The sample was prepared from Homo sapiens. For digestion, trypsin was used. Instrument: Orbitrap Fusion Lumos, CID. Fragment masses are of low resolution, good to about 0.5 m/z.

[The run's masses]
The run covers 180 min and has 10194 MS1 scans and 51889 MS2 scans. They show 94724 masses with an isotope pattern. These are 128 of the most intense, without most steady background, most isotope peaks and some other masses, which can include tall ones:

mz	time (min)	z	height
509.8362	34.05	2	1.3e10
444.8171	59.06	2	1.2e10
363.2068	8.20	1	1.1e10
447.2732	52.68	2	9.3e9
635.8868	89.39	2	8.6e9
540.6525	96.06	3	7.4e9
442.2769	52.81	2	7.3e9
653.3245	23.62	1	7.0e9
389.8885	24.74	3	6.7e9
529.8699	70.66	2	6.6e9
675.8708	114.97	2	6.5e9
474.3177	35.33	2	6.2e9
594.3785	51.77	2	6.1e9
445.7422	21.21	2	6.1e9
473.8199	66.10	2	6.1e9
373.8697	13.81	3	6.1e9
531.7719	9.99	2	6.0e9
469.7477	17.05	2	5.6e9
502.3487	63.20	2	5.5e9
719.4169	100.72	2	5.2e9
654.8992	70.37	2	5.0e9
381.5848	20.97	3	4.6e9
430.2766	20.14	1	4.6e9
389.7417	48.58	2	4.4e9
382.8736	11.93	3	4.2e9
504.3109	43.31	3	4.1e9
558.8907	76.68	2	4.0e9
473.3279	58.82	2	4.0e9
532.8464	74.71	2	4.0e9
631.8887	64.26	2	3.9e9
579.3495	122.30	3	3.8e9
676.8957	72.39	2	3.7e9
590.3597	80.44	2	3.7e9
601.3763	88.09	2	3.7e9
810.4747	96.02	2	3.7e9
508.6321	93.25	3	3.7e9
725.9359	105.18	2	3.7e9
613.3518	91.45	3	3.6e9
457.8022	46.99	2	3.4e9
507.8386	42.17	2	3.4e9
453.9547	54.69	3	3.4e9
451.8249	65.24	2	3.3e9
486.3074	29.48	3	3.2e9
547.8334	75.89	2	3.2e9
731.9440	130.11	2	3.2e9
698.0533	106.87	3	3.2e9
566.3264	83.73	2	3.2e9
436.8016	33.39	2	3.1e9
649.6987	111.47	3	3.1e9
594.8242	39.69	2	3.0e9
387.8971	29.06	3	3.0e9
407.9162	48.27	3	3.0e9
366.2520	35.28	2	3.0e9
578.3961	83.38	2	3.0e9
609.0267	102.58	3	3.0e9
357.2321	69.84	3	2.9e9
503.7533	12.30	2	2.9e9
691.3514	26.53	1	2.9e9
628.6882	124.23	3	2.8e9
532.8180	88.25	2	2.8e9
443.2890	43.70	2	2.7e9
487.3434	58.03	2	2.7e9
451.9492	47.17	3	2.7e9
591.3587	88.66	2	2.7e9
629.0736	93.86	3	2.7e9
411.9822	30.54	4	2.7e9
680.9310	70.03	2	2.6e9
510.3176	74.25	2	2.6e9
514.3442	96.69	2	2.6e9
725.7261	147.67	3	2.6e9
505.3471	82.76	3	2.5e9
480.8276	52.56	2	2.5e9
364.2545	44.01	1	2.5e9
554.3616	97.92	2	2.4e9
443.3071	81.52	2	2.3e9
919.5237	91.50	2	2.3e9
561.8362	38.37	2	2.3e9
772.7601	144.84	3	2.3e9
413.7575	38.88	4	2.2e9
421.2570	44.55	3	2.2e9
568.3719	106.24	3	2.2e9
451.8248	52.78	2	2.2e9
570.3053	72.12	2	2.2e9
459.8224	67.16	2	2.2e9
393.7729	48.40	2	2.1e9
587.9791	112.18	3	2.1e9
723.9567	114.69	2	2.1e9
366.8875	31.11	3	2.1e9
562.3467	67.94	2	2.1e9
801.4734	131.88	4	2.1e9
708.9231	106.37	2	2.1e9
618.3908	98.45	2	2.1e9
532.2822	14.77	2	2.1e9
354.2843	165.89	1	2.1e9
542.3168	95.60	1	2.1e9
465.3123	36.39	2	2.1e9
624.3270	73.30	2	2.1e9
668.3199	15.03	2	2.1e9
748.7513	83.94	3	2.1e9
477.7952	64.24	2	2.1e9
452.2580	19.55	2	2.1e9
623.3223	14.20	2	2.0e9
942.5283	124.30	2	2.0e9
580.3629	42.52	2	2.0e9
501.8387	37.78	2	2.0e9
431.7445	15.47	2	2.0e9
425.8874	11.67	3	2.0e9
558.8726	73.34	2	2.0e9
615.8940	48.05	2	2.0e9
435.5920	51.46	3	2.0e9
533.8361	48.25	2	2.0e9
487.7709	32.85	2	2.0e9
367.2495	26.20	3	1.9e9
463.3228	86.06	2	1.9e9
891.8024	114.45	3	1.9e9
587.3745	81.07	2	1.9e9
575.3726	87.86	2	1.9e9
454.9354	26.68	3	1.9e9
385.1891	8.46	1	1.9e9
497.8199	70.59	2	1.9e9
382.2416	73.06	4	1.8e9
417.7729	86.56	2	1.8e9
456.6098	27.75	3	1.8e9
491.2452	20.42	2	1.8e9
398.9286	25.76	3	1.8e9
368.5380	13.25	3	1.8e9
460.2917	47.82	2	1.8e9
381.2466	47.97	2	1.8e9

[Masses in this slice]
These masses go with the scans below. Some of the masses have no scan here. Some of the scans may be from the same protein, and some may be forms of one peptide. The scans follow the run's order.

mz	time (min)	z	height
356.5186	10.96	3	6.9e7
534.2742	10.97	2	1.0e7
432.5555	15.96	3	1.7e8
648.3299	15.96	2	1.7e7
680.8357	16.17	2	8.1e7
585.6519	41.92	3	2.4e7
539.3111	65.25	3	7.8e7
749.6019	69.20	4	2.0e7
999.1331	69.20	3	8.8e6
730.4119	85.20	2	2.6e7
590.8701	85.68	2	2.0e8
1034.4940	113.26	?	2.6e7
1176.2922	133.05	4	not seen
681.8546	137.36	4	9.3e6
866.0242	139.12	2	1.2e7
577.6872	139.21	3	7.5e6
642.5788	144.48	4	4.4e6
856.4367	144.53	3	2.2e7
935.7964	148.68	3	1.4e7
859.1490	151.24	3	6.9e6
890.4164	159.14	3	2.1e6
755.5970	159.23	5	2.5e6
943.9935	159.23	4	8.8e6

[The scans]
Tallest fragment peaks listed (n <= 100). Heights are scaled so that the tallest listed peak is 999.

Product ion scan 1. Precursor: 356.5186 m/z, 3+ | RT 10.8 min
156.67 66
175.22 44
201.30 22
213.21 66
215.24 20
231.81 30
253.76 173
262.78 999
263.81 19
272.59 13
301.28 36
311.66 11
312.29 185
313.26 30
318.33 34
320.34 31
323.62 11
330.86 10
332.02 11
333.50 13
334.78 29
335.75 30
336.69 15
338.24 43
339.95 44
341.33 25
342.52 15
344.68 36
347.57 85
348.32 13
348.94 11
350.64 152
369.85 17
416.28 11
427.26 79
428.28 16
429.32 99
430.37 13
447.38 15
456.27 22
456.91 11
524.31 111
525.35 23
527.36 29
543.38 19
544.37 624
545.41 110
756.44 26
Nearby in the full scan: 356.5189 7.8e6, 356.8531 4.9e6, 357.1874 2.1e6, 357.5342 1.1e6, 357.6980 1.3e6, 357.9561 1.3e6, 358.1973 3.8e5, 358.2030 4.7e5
Hits:
- [TMT6plex]-AQDPDHR (prob. 99%)
Annotated peaks: 175.22 y1+, 312.29 y2+, 156.67 y2++, 427.26 y3+, 524.31 y4+, 262.78 y4++, 320.34 y5++, 301.28 b1+, 429.32 b2+, 544.37 b3+, 756.44 b5+, 253.76 y4-H2O++, 527.36 b3-NH3+, 350.64 prec-H2O+++, 428.28 y3+ M+1, 430.37 b2+ M+1, 525.35 y4+ M+1, 545.41 b3+ M+1

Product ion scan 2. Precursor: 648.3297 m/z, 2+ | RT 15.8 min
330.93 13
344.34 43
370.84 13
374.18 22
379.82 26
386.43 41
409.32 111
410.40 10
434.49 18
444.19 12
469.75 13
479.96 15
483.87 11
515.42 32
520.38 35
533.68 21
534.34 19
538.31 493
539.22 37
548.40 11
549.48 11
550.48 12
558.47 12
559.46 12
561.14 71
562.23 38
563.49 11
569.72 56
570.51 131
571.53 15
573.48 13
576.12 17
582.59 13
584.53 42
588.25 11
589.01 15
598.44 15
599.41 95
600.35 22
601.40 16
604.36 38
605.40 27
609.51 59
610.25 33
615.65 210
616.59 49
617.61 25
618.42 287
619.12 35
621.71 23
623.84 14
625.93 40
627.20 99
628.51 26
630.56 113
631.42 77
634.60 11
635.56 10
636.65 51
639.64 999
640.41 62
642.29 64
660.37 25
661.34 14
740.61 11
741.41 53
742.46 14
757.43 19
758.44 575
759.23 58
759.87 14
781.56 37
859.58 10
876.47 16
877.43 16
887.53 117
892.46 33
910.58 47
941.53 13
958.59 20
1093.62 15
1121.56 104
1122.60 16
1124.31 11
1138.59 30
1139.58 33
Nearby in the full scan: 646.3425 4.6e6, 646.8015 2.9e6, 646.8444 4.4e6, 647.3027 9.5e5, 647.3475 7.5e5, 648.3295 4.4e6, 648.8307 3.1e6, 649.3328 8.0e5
Hits:
- [TMT6plex]-REQDEAYR (prob. 95%)
Annotated peaks: 409.32 y3+, 538.31 y4+, 781.56 y6+, 910.58 y7+, 386.43 b1+, 515.42 b2+, 758.44 b4+, 887.53 b5+, 958.59 b6+, 1121.56 b7+, 520.38 y4-H2O+, 892.46 y7-H2O+, 741.41 b4-NH3+, 639.64 prec-H2O++, 410.40 y3+ M+1, 539.22 y4+ M+1, 742.46 b4-NH3+ M+1, 1122.60 b7+ M+1

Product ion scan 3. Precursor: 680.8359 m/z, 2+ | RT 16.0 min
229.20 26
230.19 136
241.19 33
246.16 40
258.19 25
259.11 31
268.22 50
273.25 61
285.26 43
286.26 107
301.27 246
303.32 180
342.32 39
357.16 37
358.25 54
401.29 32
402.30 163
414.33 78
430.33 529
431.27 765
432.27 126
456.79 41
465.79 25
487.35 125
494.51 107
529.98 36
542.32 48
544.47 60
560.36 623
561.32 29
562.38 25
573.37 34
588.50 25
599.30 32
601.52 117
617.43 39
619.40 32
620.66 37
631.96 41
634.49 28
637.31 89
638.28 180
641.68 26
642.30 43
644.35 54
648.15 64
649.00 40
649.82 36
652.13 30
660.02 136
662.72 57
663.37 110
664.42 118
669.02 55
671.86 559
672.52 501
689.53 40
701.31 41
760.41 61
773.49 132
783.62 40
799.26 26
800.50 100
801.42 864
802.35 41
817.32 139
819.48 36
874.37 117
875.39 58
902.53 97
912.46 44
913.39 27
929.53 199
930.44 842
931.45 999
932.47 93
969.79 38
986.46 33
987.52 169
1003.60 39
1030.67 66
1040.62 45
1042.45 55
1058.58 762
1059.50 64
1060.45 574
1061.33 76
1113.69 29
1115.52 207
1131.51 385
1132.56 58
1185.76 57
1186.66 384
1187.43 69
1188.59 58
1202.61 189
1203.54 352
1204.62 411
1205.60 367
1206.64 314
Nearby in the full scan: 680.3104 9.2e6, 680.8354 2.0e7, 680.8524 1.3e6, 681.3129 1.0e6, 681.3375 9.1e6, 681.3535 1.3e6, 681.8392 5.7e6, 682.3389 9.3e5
Hits:
- [TMT6plex]-AEGGGAEEGAGAR (prob. 99%)
Annotated peaks: 246.16 y2+, 303.32 y3+, 431.27 y5+, 560.36 y6+, 760.41 y8+, 817.32 y9+, 874.37 y10+, 931.45 y11+, 1060.45 y12+, 301.27 b1+, 430.33 b2+, 487.35 b3+, 544.47 b4+, 601.52 b5+, 801.42 b7+, 930.44 b8+, 987.52 b9+, 1058.58 b10+, 1115.52 b11+, 1186.66 b12+, 229.20 y2-NH3+, 285.26 y3-H2O+, 286.26 y3-NH3+, 414.33 y5-NH3+, 542.32 y6-H2O+, 1042.45 y12-H2O+, 912.46 b8-H2O+, 1040.62 b10-H2O+, 273.25 a1+, 402.30 a2+, 573.37 a5+, 773.49 a7+, 902.53 a8+, 671.86 prec-H2O++, 432.27 y5+ M+1, 561.32 y6+ M+1, 802.35 b7+ M+1, 875.39 y10+ M+1, 932.47 y11+ M+1, 1059.50 b10+ M+1, 1061.33 y12+ M+1

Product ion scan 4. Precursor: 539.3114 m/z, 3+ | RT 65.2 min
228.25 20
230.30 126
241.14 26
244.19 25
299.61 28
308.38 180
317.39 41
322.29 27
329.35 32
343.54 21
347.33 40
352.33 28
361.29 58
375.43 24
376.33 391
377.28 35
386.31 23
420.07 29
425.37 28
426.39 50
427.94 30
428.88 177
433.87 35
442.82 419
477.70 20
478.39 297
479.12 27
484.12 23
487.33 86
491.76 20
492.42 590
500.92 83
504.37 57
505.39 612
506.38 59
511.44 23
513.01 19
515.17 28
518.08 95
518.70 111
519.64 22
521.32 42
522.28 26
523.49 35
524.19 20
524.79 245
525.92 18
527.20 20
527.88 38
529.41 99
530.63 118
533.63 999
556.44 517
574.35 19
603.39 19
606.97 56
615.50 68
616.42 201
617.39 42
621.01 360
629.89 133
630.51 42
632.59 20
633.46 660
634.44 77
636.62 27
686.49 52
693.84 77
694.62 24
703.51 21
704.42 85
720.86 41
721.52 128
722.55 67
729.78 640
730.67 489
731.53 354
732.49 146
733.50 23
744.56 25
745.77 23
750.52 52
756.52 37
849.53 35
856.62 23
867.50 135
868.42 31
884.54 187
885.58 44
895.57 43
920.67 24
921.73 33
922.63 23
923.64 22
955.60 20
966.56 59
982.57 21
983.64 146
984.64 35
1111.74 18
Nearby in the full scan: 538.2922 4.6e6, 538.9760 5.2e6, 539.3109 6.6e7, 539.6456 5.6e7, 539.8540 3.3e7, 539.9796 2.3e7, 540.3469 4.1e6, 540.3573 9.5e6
Hits:
- [TMT6plex]-RFTSYVQEK[TMT6plex] (prob. 99%)
Annotated peaks: 376.33 y1+, 505.39 y2+, 633.46 y3+, 895.57 y5+, 982.57 y6+, 386.31 b1+, 721.52 b4+, 361.29 b4++, 884.54 b5+, 442.82 b5++, 983.64 b6+, 1111.74 b7+, 556.44 b7++, 621.01 b8++, 487.33 y2-H2O+, 703.51 b4-H2O+, 704.42 b4-NH3+, 867.50 b5-NH3+, 533.63 prec-H2O+++, 377.28 y1+ M+1, 506.38 y2+ M+1, 722.55 b4+ M+1, 868.42 b5-NH3+ M+1, 885.58 b5+ M+1, 984.64 b6+ M+1

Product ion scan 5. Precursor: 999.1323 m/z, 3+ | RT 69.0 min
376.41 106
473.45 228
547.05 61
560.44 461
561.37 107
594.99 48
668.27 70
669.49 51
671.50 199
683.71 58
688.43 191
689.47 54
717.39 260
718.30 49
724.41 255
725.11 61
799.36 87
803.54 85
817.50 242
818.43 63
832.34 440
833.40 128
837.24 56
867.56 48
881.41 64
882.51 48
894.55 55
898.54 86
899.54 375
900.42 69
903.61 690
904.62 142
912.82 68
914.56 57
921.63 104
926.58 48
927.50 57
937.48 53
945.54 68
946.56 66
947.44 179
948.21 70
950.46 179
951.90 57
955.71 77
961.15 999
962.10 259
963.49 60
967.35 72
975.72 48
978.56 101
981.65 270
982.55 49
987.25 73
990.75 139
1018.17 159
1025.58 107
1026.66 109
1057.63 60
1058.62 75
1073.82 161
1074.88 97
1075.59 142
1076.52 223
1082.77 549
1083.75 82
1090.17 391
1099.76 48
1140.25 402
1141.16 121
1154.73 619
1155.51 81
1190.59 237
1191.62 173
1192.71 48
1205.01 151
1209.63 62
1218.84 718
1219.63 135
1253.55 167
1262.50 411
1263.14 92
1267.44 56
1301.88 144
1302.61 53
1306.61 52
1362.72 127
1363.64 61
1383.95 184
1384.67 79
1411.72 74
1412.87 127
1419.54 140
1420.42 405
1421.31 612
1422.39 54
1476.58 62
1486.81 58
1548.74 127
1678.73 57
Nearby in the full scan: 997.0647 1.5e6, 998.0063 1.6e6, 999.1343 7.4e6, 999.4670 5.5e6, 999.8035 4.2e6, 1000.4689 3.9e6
Hits:
- [TMT6plex]-GADEDDEK[TMT6plex]EWGDDEEEQPSK[TMT6plex] (prob. 99%)
Annotated peaks: 376.41 y1+, 560.44 y3+, 688.43 y4+, 817.50 y5+, 1075.59 y7+, 1190.59 y8+, 1362.72 y10+, 1548.74 y11+, 1018.17 y13++, 1082.77 y14++, 1140.25 y15++, 1262.50 y17++, 717.39 b5+, 832.34 b6+, 724.41 b9++, 903.61 b12++, 961.15 b13++, 1025.58 b14++, 1090.17 b15++, 1154.73 b16++, 1218.84 b17++, 671.50 y4-NH3+, 1057.63 y7-H2O+, 1058.62 y7-NH3+, 894.55 b12-H2O++, 1209.63 b17-H2O++, 1253.55 y17-NH3++ or y17-H2O++, 561.37 y3+ M+1, 689.47 y4+ M+1, 718.30 b5+ M+1, 818.43 y5+ M+1, 833.40 b6+ M+1, 1191.62 y8+ M+1, 1363.64 y10+ M+1

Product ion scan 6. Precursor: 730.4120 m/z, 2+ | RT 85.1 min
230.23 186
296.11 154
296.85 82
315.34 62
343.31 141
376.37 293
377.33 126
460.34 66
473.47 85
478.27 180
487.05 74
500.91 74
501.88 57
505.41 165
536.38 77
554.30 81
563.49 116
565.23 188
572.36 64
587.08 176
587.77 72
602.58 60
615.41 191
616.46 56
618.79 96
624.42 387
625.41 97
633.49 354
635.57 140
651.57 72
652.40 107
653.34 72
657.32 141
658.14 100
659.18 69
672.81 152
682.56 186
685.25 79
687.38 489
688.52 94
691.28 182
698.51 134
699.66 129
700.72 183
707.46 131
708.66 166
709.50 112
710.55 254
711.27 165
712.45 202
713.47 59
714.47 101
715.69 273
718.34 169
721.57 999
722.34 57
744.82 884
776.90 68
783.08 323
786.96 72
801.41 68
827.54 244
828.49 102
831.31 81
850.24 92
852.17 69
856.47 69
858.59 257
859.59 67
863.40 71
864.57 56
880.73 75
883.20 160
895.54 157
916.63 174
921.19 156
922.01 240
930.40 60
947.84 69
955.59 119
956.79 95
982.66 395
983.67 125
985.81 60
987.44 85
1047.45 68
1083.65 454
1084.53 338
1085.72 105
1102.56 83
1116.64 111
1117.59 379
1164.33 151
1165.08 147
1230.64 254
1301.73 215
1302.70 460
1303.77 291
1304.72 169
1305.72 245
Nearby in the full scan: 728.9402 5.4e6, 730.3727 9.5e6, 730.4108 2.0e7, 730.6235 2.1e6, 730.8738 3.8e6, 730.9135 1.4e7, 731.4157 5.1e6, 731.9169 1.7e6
Relative to scan 4, this peptide measures about 156.10 Da lighter. Recurring here: that scan's y1+, y2+, y3+, y5+ and y6+. Shifted by that mass: scan 4's b6+ to 827.54 (b5+ here), b7+ to 955.59 (b6+ here).
Hits:
- [TMT6plex]-FTSYVQEK[TMT6plex] (prob. 99%)
Annotated peaks: 376.37 y1+, 505.41 y2+, 633.49 y3+, 895.54 y5+, 982.66 y6+, 1083.65 y7+, 377.33 b1+, 478.27 b2+, 827.54 b5+, 955.59 b6+, 615.41 y3-H2O+, 714.47 y4-H2O+, 460.34 b2-H2O+, 721.57 prec-H2O++, 828.49 b5+ M+1, 983.67 y6+ M+1

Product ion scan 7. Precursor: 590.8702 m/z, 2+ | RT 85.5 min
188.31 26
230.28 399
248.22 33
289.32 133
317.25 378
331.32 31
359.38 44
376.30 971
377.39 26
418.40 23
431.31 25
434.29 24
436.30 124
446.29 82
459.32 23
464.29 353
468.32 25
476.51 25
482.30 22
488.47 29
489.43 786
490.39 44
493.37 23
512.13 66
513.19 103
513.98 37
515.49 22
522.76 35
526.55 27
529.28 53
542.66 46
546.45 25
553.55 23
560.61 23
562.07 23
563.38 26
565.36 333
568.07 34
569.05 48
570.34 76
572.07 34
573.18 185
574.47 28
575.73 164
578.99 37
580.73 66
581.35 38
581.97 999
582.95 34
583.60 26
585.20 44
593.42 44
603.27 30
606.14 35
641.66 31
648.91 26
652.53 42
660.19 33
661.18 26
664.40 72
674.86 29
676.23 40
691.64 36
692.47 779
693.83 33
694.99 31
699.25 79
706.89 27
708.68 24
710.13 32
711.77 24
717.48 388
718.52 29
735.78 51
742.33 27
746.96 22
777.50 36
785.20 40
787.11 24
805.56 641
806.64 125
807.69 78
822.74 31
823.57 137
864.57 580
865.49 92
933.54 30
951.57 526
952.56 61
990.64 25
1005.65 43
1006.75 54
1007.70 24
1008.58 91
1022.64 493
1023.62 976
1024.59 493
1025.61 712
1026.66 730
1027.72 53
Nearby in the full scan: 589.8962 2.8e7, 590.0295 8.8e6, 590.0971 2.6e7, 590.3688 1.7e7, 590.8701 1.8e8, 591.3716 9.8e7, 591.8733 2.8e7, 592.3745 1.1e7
Hits: unassigned

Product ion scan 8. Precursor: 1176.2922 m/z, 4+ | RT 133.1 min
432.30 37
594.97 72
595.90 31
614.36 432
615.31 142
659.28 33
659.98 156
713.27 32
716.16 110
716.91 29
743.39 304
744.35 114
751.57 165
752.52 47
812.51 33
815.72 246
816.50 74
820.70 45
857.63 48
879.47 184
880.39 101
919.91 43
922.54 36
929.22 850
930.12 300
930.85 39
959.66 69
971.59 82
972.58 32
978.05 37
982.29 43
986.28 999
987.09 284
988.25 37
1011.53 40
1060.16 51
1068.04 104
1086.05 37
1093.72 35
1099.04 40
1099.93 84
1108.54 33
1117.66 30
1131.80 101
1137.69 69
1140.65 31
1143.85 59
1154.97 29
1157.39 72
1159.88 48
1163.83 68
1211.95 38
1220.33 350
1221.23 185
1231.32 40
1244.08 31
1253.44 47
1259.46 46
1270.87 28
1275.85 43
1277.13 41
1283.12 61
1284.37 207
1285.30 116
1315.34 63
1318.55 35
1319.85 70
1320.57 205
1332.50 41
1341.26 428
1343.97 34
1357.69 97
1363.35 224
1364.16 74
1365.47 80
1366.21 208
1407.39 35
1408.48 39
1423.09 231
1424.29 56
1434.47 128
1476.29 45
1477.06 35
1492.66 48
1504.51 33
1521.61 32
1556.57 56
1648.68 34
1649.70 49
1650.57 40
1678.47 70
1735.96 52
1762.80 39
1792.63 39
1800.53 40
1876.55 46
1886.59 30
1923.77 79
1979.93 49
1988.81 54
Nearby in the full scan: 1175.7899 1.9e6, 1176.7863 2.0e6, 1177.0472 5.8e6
Hits:
- [TMT6plex]-SDASREELAELAQQVN[Deamidated]PEEIQLGEDEDEDEMDLEPNEVR isolated at M+1 (prob. 40%)
- [TMT6plex]-SDASREELAELAQQVNPEEIQ[Deamidated]LGEDEDEDEMDLEPNEVR isolated at M+1 (prob. 35%)
- [TMT6plex]-SDASREELAELAQQVNPEEIQLGEDEDEDEMDLEPNEVR isolated at M+2 (prob. 10%)
Deamidation and a 13C precursor both add about 1 Da.
Annotated peaks, taking the likeliest candidate: 614.36 y5+, 743.39 y6+, 971.59 y8+, 1131.80 y19++, 1423.09 y24++, 432.30 b2+, 1117.66 b8+, 716.16 b11++, 751.57 b12++, 815.72 b13++, 879.47 b14++, 929.22 b15++, 1099.93 b18++, 1220.33 b20++, 1284.37 b21++, 1341.26 b22++, 1434.47 b24++, 1678.47 b28++, 1735.96 b29++, 1800.53 b30++, 1979.93 b33++, 986.28 b16++ or b7-H2O+, 615.31 y5+ M+1, 744.35 y6+ M+1, 972.58 y8+ M+1

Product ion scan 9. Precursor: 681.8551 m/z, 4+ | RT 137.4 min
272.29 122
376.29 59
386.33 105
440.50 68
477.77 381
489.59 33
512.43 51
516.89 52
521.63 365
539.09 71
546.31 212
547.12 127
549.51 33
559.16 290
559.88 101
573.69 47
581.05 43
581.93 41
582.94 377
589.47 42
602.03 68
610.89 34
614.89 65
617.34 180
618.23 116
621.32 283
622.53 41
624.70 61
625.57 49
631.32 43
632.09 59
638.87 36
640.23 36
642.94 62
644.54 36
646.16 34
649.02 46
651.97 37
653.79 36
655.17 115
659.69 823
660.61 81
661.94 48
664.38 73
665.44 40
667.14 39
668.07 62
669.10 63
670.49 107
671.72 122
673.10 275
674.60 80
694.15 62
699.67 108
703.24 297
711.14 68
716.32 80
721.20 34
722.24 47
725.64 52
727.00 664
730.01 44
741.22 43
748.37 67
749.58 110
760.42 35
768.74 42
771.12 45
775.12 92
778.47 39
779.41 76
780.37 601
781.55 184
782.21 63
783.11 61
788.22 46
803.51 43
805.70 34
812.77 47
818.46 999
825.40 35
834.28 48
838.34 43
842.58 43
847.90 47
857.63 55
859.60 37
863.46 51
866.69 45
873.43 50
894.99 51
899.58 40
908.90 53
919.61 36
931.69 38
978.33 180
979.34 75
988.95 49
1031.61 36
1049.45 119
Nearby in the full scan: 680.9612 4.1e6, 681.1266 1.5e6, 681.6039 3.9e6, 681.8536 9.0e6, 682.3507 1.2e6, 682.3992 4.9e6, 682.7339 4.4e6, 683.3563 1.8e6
Hits:
- [TMT6plex]-RLGIPDSHIVLMLADDMAC[Carbamidomethyl]NPR isolated at M+1 (prob. 99%)
Annotated peaks: 272.29 y2+, 546.31 y4+, 617.34 y5+, 748.37 y6+, 863.46 y7+, 978.33 y8+, 1049.45 y9+, 716.32 b11++, 477.77 b11+++, 521.63 b12+++, 559.16 b13+++, 582.94 b14+++, 621.32 b15+++, 727.00 b18+++, 818.46 b20+++, 749.58 b5-NH3+, 386.33 b1+ or y3+, 659.69 b10++ or b16+++, 780.37 y21+++ or b19+++, 979.34 y8+ M+1

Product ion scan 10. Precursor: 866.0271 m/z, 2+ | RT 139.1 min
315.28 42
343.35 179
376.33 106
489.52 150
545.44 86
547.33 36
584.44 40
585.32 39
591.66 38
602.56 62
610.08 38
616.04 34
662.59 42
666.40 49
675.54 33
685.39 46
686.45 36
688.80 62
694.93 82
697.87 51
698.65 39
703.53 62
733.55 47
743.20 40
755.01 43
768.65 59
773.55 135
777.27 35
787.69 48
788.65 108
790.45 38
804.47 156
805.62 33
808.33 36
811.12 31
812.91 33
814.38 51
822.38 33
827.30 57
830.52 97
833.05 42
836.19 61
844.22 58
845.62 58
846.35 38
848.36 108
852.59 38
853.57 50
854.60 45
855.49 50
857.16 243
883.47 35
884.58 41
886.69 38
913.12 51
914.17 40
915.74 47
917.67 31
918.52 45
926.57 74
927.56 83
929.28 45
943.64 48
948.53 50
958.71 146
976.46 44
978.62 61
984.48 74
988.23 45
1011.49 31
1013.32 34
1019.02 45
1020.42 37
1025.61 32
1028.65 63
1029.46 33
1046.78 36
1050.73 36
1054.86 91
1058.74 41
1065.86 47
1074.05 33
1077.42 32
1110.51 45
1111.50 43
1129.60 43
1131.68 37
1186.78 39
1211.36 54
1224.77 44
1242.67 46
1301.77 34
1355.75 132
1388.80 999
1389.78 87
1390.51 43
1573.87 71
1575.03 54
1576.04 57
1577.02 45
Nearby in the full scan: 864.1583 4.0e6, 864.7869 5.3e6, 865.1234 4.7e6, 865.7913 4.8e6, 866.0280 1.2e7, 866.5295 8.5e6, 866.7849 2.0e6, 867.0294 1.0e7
Hits:
- [TMT6plex]-IPMNELTTILK[TMT6plex] (prob. 99%)
Annotated peaks: 376.33 y1+, 489.52 y2+, 602.56 y3+, 703.53 y4+, 804.47 y5+, 917.67 y6+, 1046.78 y7+, 1388.80 y10+, 694.93 y10++, 343.35 b1+, 685.39 b4+, 814.38 b5+, 927.56 b6+, 1028.65 b7+, 1129.60 b8+, 1242.67 b9+, 1355.75 b10+, 584.44 y3-H2O+, 1011.49 b7-NH3+, 1224.77 b9-H2O+, 315.28 a1+, 857.16 prec-H2O++, 805.62 y5+ M+1, 1029.46 b7+ M+1, 1389.78 y10+ M+1

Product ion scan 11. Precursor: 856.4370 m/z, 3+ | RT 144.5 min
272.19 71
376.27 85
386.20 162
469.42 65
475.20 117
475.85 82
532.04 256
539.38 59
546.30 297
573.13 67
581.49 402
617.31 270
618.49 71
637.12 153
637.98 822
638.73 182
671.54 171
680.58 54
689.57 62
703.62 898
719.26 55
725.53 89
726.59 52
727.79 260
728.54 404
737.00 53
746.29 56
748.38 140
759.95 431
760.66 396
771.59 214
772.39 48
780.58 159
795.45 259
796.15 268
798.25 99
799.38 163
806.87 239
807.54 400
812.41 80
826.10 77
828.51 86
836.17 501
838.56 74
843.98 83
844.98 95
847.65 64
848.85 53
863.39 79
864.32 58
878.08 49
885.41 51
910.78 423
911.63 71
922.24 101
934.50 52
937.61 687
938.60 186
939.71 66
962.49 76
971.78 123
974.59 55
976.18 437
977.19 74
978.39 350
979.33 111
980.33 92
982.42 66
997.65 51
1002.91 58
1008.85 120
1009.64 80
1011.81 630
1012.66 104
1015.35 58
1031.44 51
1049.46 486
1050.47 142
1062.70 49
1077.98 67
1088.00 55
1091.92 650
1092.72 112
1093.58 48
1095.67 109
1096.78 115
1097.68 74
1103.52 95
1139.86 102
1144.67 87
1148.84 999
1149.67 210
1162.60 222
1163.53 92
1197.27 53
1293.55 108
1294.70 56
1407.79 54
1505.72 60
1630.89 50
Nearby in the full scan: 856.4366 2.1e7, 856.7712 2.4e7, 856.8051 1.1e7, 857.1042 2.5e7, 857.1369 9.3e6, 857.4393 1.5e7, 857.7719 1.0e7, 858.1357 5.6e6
Hits:
- [TMT6plex]-LGIPDSHIVLMLADDMAC[Carbamidomethyl]NPR (prob. 99%)
Annotated peaks: 272.19 y2+, 386.20 y3+, 546.30 y4+, 617.31 y5+, 748.38 y6+, 863.39 y7+, 978.39 y8+, 1049.46 y9+, 1162.60 y10+, 1293.55 y11+, 1505.72 y13+, 922.24 y16++, 725.53 b5+, 812.41 b6+, 1062.70 b8+, 532.04 b8++, 581.49 b9++, 637.98 b10++, 703.62 b11++, 759.95 b12++, 910.78 b15++, 976.18 b16++, 1011.81 b17++, 1091.92 b18++, 1148.84 b19++, 1197.27 b20++, 1031.44 y9-H2O+, 843.98 b14-H2O++, 1139.86 b19-H2O++, 795.45 b13++ or b6-NH3+, 618.49 y5+ M+1, 726.59 b5+ M+1, 979.33 y8+ M+1, 1050.47 y9+ M+1, 1163.53 y10+ M+1, 1294.70 y11+ M+1

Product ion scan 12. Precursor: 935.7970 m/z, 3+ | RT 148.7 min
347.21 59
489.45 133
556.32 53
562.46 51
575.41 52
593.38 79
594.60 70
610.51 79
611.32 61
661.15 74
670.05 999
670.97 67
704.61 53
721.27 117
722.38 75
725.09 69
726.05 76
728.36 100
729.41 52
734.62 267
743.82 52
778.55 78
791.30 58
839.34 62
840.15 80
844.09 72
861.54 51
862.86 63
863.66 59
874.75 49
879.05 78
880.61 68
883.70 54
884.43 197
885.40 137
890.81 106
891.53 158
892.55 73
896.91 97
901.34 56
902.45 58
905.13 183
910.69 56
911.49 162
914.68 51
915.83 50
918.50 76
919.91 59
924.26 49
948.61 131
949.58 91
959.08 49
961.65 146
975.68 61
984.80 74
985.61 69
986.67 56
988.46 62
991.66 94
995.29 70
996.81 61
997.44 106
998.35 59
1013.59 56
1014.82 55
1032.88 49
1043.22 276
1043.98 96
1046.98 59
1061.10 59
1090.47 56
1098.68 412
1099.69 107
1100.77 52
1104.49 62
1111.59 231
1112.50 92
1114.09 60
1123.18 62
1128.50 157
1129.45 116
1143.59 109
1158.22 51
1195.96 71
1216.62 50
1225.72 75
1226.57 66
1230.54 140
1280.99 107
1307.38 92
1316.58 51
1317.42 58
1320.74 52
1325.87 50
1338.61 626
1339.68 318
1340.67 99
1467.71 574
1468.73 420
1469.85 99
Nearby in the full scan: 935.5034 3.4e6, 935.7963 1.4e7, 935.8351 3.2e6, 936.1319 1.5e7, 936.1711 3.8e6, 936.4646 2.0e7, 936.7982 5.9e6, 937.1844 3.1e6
Hits:
- [TMT6plex]-NFADTLGYNIEPIMLYQDMTAR (prob. 99%)
Annotated peaks: 347.21 y3+, 593.38 y5+, 721.27 y6+, 884.43 y7+, 997.44 y8+, 1128.50 y9+, 1338.61 y11+, 670.05 y11++, 1158.22 y20++, 562.46 b3+, 891.53 b6+, 948.61 b7+, 1111.59 b8+, 1225.72 b9+, 905.13 b14++, 961.65 b15++, 1043.22 b16++, 1230.54 b19++, 1280.99 b20++, 1307.38 b21-H2O++, 734.62 y12++ or b11++, 1467.71 y12+ or b11+, 885.40 y7+ M+1, 892.55 b6+ M+1, 949.58 b7+ M+1, 998.35 y8+ M+1, 1112.50 b8+ M+1, 1129.45 y9+ M+1, 1226.57 b9+ M+1, 1339.68 y11+ M+1

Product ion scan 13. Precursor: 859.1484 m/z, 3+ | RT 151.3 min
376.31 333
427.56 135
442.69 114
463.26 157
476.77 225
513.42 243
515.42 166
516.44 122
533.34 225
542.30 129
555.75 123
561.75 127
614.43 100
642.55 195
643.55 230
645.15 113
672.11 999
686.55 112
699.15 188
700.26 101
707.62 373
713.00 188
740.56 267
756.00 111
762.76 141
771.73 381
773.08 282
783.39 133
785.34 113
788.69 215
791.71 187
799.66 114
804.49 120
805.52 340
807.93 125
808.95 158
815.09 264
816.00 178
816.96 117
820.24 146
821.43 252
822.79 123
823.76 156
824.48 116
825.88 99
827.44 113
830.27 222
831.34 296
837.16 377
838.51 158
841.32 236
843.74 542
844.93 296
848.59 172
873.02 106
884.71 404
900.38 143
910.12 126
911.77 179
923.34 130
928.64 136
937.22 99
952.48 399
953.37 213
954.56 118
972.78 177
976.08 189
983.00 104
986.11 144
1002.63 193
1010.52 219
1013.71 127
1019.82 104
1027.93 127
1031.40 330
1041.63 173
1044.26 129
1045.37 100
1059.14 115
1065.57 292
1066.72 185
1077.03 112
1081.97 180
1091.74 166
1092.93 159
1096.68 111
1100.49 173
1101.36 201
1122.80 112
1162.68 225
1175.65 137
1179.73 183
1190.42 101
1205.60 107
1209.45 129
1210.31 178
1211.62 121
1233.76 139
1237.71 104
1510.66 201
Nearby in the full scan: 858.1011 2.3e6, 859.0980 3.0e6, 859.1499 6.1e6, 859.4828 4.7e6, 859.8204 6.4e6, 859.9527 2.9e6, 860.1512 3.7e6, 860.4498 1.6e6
Hits:
- [TMT6plex]-IATPQIVINYAMFLEEHK[TMT6plex] (prob. 99%)
Annotated peaks: 376.31 y1+, 513.42 y2+, 642.55 y3+, 771.73 y4+, 884.71 y5+, 1162.68 y7+, 1233.76 y8+, 699.15 y9++, 756.00 y10++, 1081.97 y16++, 515.42 b3+, 740.56 b5+, 952.48 b7+, 1179.73 b9+, 672.11 b10++, 707.62 b11++, 773.08 b12++, 1031.40 y15++ or y6+, 953.37 b7+ M+1

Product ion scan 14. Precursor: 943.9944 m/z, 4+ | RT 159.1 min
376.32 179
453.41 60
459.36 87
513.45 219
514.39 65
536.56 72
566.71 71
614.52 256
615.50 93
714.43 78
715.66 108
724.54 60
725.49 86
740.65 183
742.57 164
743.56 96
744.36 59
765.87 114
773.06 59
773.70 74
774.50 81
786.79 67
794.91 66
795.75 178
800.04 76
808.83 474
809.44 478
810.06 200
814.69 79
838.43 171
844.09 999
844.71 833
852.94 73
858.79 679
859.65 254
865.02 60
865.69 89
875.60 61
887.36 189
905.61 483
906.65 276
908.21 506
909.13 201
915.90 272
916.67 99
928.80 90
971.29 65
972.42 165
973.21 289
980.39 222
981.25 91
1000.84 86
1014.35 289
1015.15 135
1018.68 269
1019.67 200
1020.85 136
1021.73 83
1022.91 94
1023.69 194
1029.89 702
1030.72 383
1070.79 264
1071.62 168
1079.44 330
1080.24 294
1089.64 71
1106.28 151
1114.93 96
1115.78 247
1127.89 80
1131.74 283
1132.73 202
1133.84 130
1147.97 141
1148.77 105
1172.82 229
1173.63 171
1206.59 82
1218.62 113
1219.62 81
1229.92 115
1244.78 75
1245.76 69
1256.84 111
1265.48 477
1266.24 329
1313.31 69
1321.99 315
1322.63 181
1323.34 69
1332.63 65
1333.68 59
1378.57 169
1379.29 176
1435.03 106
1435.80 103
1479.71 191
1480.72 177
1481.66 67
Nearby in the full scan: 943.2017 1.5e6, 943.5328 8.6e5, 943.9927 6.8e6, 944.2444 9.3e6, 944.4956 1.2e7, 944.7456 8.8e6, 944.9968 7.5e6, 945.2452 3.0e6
Hits:
- [TMT6plex]-NDWETTIENFHVVETLADNAIIIYQTHK[TMT6plex] (prob. 99%)
Annotated peaks: 376.32 y1+, 513.45 y2+, 614.52 y3+, 742.57 y4+, 905.61 y5+, 453.41 y5++, 1018.68 y6+, 1131.74 y7+, 566.71 y7++, 1244.78 y8+, 715.66 y10++, 773.06 y11++, 865.02 y13++, 915.90 y14++, 980.39 y15++, 1029.89 y16++, 1079.44 y17++, 1147.97 y18++, 814.69 y19+++, 459.36 b2+, 774.50 b4+, 875.60 b5+, 1089.64 b7+, 1218.62 b8+, 1332.63 b9+, 1479.71 b10+, 858.79 b12++, 908.21 b13++, 972.42 b14++, 1172.82 b18++, 1229.92 b19++, 1265.48 b20++, 1321.99 b21++, 1378.57 b22++, 1435.03 b23++, 724.54 y4-H2O+, 725.49 y4-NH3+, 971.29 y15-H2O++, 514.39 y2+ M+1, 615.50 y3+ M+1, 743.56 y4+ M+1, 906.65 y5+ M+1, 1019.67 y6+ M+1, 1132.73 y7+ M+1, 1219.62 b8+ M+1, 1245.76 y8+ M+1, 1333.68 b9+ M+1, 1480.72 b10+ M+1

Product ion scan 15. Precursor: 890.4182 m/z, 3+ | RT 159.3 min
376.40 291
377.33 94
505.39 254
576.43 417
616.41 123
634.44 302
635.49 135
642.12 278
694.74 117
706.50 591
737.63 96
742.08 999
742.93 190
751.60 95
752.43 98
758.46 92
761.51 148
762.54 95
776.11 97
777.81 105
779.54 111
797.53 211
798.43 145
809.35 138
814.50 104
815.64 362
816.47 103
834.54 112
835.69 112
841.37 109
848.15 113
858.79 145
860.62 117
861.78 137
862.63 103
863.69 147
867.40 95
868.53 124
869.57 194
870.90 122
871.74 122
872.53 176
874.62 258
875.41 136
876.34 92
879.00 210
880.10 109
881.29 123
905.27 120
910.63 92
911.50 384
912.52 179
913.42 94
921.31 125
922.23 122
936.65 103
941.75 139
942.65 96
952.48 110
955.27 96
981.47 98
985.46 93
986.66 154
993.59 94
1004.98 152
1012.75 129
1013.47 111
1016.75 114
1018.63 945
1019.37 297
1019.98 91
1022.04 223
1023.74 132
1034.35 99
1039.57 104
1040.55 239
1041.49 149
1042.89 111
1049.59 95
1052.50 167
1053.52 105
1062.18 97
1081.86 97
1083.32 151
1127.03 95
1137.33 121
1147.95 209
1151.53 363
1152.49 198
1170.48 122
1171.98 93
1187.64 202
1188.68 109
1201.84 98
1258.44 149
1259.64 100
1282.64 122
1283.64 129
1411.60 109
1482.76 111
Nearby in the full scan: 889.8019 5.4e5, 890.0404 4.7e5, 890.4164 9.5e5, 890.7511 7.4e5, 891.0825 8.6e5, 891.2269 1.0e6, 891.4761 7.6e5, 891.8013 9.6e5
Hits:
- [TMT6plex]-TMEAVC[Carbamidomethyl]MVMEAFENYEEK[TMT6plex] (prob. 99%)
Annotated peaks: 376.40 y1+, 505.39 y2+, 634.44 y3+, 797.53 y4+, 911.50 y5+, 1040.55 y6+, 1187.64 y7+, 809.35 y11++, 955.27 y13++, 761.51 b5+, 1052.50 b7+, 1151.53 b8+, 576.43 b8++, 1282.64 b9+, 642.12 b9++, 1411.60 b10+, 706.50 b10++, 1482.76 b11+, 742.08 b11++, 815.64 b12++, 1018.63 b15++, 1083.32 b16++, 616.41 y3-H2O+, 377.33 y1+ M+1, 635.49 y3+ M+1, 762.54 b5+ M+1, 912.52 y5+ M+1, 1041.49 y6+ M+1, 1053.52 b7+ M+1, 1152.49 b8+ M+1, 1188.68 y7+ M+1

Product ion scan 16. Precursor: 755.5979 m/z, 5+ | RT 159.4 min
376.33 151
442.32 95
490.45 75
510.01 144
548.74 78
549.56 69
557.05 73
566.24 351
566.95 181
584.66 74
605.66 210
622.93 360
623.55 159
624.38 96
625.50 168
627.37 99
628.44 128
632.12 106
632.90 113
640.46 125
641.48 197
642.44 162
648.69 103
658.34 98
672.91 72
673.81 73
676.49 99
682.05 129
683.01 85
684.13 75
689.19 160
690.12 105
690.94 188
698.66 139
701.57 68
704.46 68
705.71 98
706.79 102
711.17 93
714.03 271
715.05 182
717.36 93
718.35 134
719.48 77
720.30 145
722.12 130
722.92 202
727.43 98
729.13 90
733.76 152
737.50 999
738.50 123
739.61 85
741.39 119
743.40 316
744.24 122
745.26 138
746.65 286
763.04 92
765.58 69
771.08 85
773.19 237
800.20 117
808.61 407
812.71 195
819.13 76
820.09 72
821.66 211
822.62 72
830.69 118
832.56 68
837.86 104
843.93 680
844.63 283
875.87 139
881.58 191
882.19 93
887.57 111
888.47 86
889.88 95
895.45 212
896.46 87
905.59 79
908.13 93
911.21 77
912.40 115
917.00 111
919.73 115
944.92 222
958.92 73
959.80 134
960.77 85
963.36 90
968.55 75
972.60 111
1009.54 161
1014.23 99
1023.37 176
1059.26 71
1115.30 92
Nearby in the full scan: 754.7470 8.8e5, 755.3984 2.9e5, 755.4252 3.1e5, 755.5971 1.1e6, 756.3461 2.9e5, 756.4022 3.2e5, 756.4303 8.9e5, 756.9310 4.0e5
Hits:
- [TMT6plex]-NDWETTIENFHVVETLADNAIIIYQTHK[TMT6plex] isolated at M+1 (prob. 95%)
Annotated peaks: 376.33 y1+, 905.59 y5+, 566.24 y7++, 622.93 y8++, 765.58 y18+++, 908.13 b13++, 972.60 b14++, 1115.30 b17++

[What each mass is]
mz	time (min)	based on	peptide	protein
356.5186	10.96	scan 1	[TMT6plex]-AQDPDHR	CERT1
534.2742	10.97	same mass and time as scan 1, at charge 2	[TMT6plex]-AQDPDHR	CERT1
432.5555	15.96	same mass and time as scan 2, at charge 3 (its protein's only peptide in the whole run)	[TMT6plex]-REQDEAYR	FAF1 (rests on one peptide)
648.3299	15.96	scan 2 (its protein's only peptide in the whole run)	[TMT6plex]-REQDEAYR	FAF1 (rests on one peptide)
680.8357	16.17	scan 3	[TMT6plex]-AEGGGAEEGAGAR	CPSF1
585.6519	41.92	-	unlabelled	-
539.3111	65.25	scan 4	[TMT6plex]-RFTSYVQEK[TMT6plex]	CERT1
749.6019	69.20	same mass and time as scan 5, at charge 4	[TMT6plex]-GADEDDEK[TMT6plex]EWGDDEEEQPSK[TMT6plex]	SART3
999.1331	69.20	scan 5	[TMT6plex]-GADEDDEK[TMT6plex]EWGDDEEEQPSK[TMT6plex]	SART3
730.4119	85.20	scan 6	[TMT6plex]-FTSYVQEK[TMT6plex]	CERT1
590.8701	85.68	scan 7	unlabelled	-
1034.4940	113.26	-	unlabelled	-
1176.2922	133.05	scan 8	[TMT6plex]-SDASREELAELAQQVN[Deamidated]PEEIQLGEDEDEDEMDLEPNEVR isolated at M+1 (uncertain)	XAB2
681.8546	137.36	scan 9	[TMT6plex]-RLGIPDSHIVLMLADDMAC[Carbamidomethyl]NPR isolated at M+1	PIGK
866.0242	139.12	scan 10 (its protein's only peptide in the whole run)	[TMT6plex]-IPMNELTTILK[TMT6plex]	CENPN (rests on one peptide)
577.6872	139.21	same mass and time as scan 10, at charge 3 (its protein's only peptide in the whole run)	[TMT6plex]-IPMNELTTILK[TMT6plex]	CENPN (rests on one peptide)
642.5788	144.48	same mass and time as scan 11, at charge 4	[TMT6plex]-LGIPDSHIVLMLADDMAC[Carbamidomethyl]NPR	PIGK
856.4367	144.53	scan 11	[TMT6plex]-LGIPDSHIVLMLADDMAC[Carbamidomethyl]NPR	PIGK
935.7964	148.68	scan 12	[TMT6plex]-NFADTLGYNIEPIMLYQDMTAR	VWA8
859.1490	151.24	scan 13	[TMT6plex]-IATPQIVINYAMFLEEHK[TMT6plex]	XAB2
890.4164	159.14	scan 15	[TMT6plex]-TMEAVC[Carbamidomethyl]MVMEAFENYEEK[TMT6plex]	VWA8
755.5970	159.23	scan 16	[TMT6plex]-NDWETTIENFHVVETLADNAIIIYQTHK[TMT6plex] isolated at M+1	CERT1
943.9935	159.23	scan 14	[TMT6plex]-NDWETTIENFHVVETLADNAIIIYQTHK[TMT6plex]	CERT1

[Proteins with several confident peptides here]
- Scans 1, 4, 6, 14 and 16: 4 peptides of Ceramide transfer protein (CERT1, Q9Y5P4). These scans cover residues 99-105, 469-496 and 608-616 of its 624 residues.
- Scans 8 and 13: 2 peptides of Pre-mRNA-splicing factor SYF1 (XAB2, Q9HCS7). These scans cover residues 515-532 and 800-838 of its 855 residues.
- Scans 9 and 11: 2 peptides of GPI-anchor transamidase (PIGK, Q92643). These scans cover residues 74-95 of its 395 residues.
- Scans 12 and 15: 2 peptides of von Willebrand factor A domain-containing protein 8 (VWA8, A3KMH1). These scans cover residues 459-480 and 1738-1755 of its 1905 residues.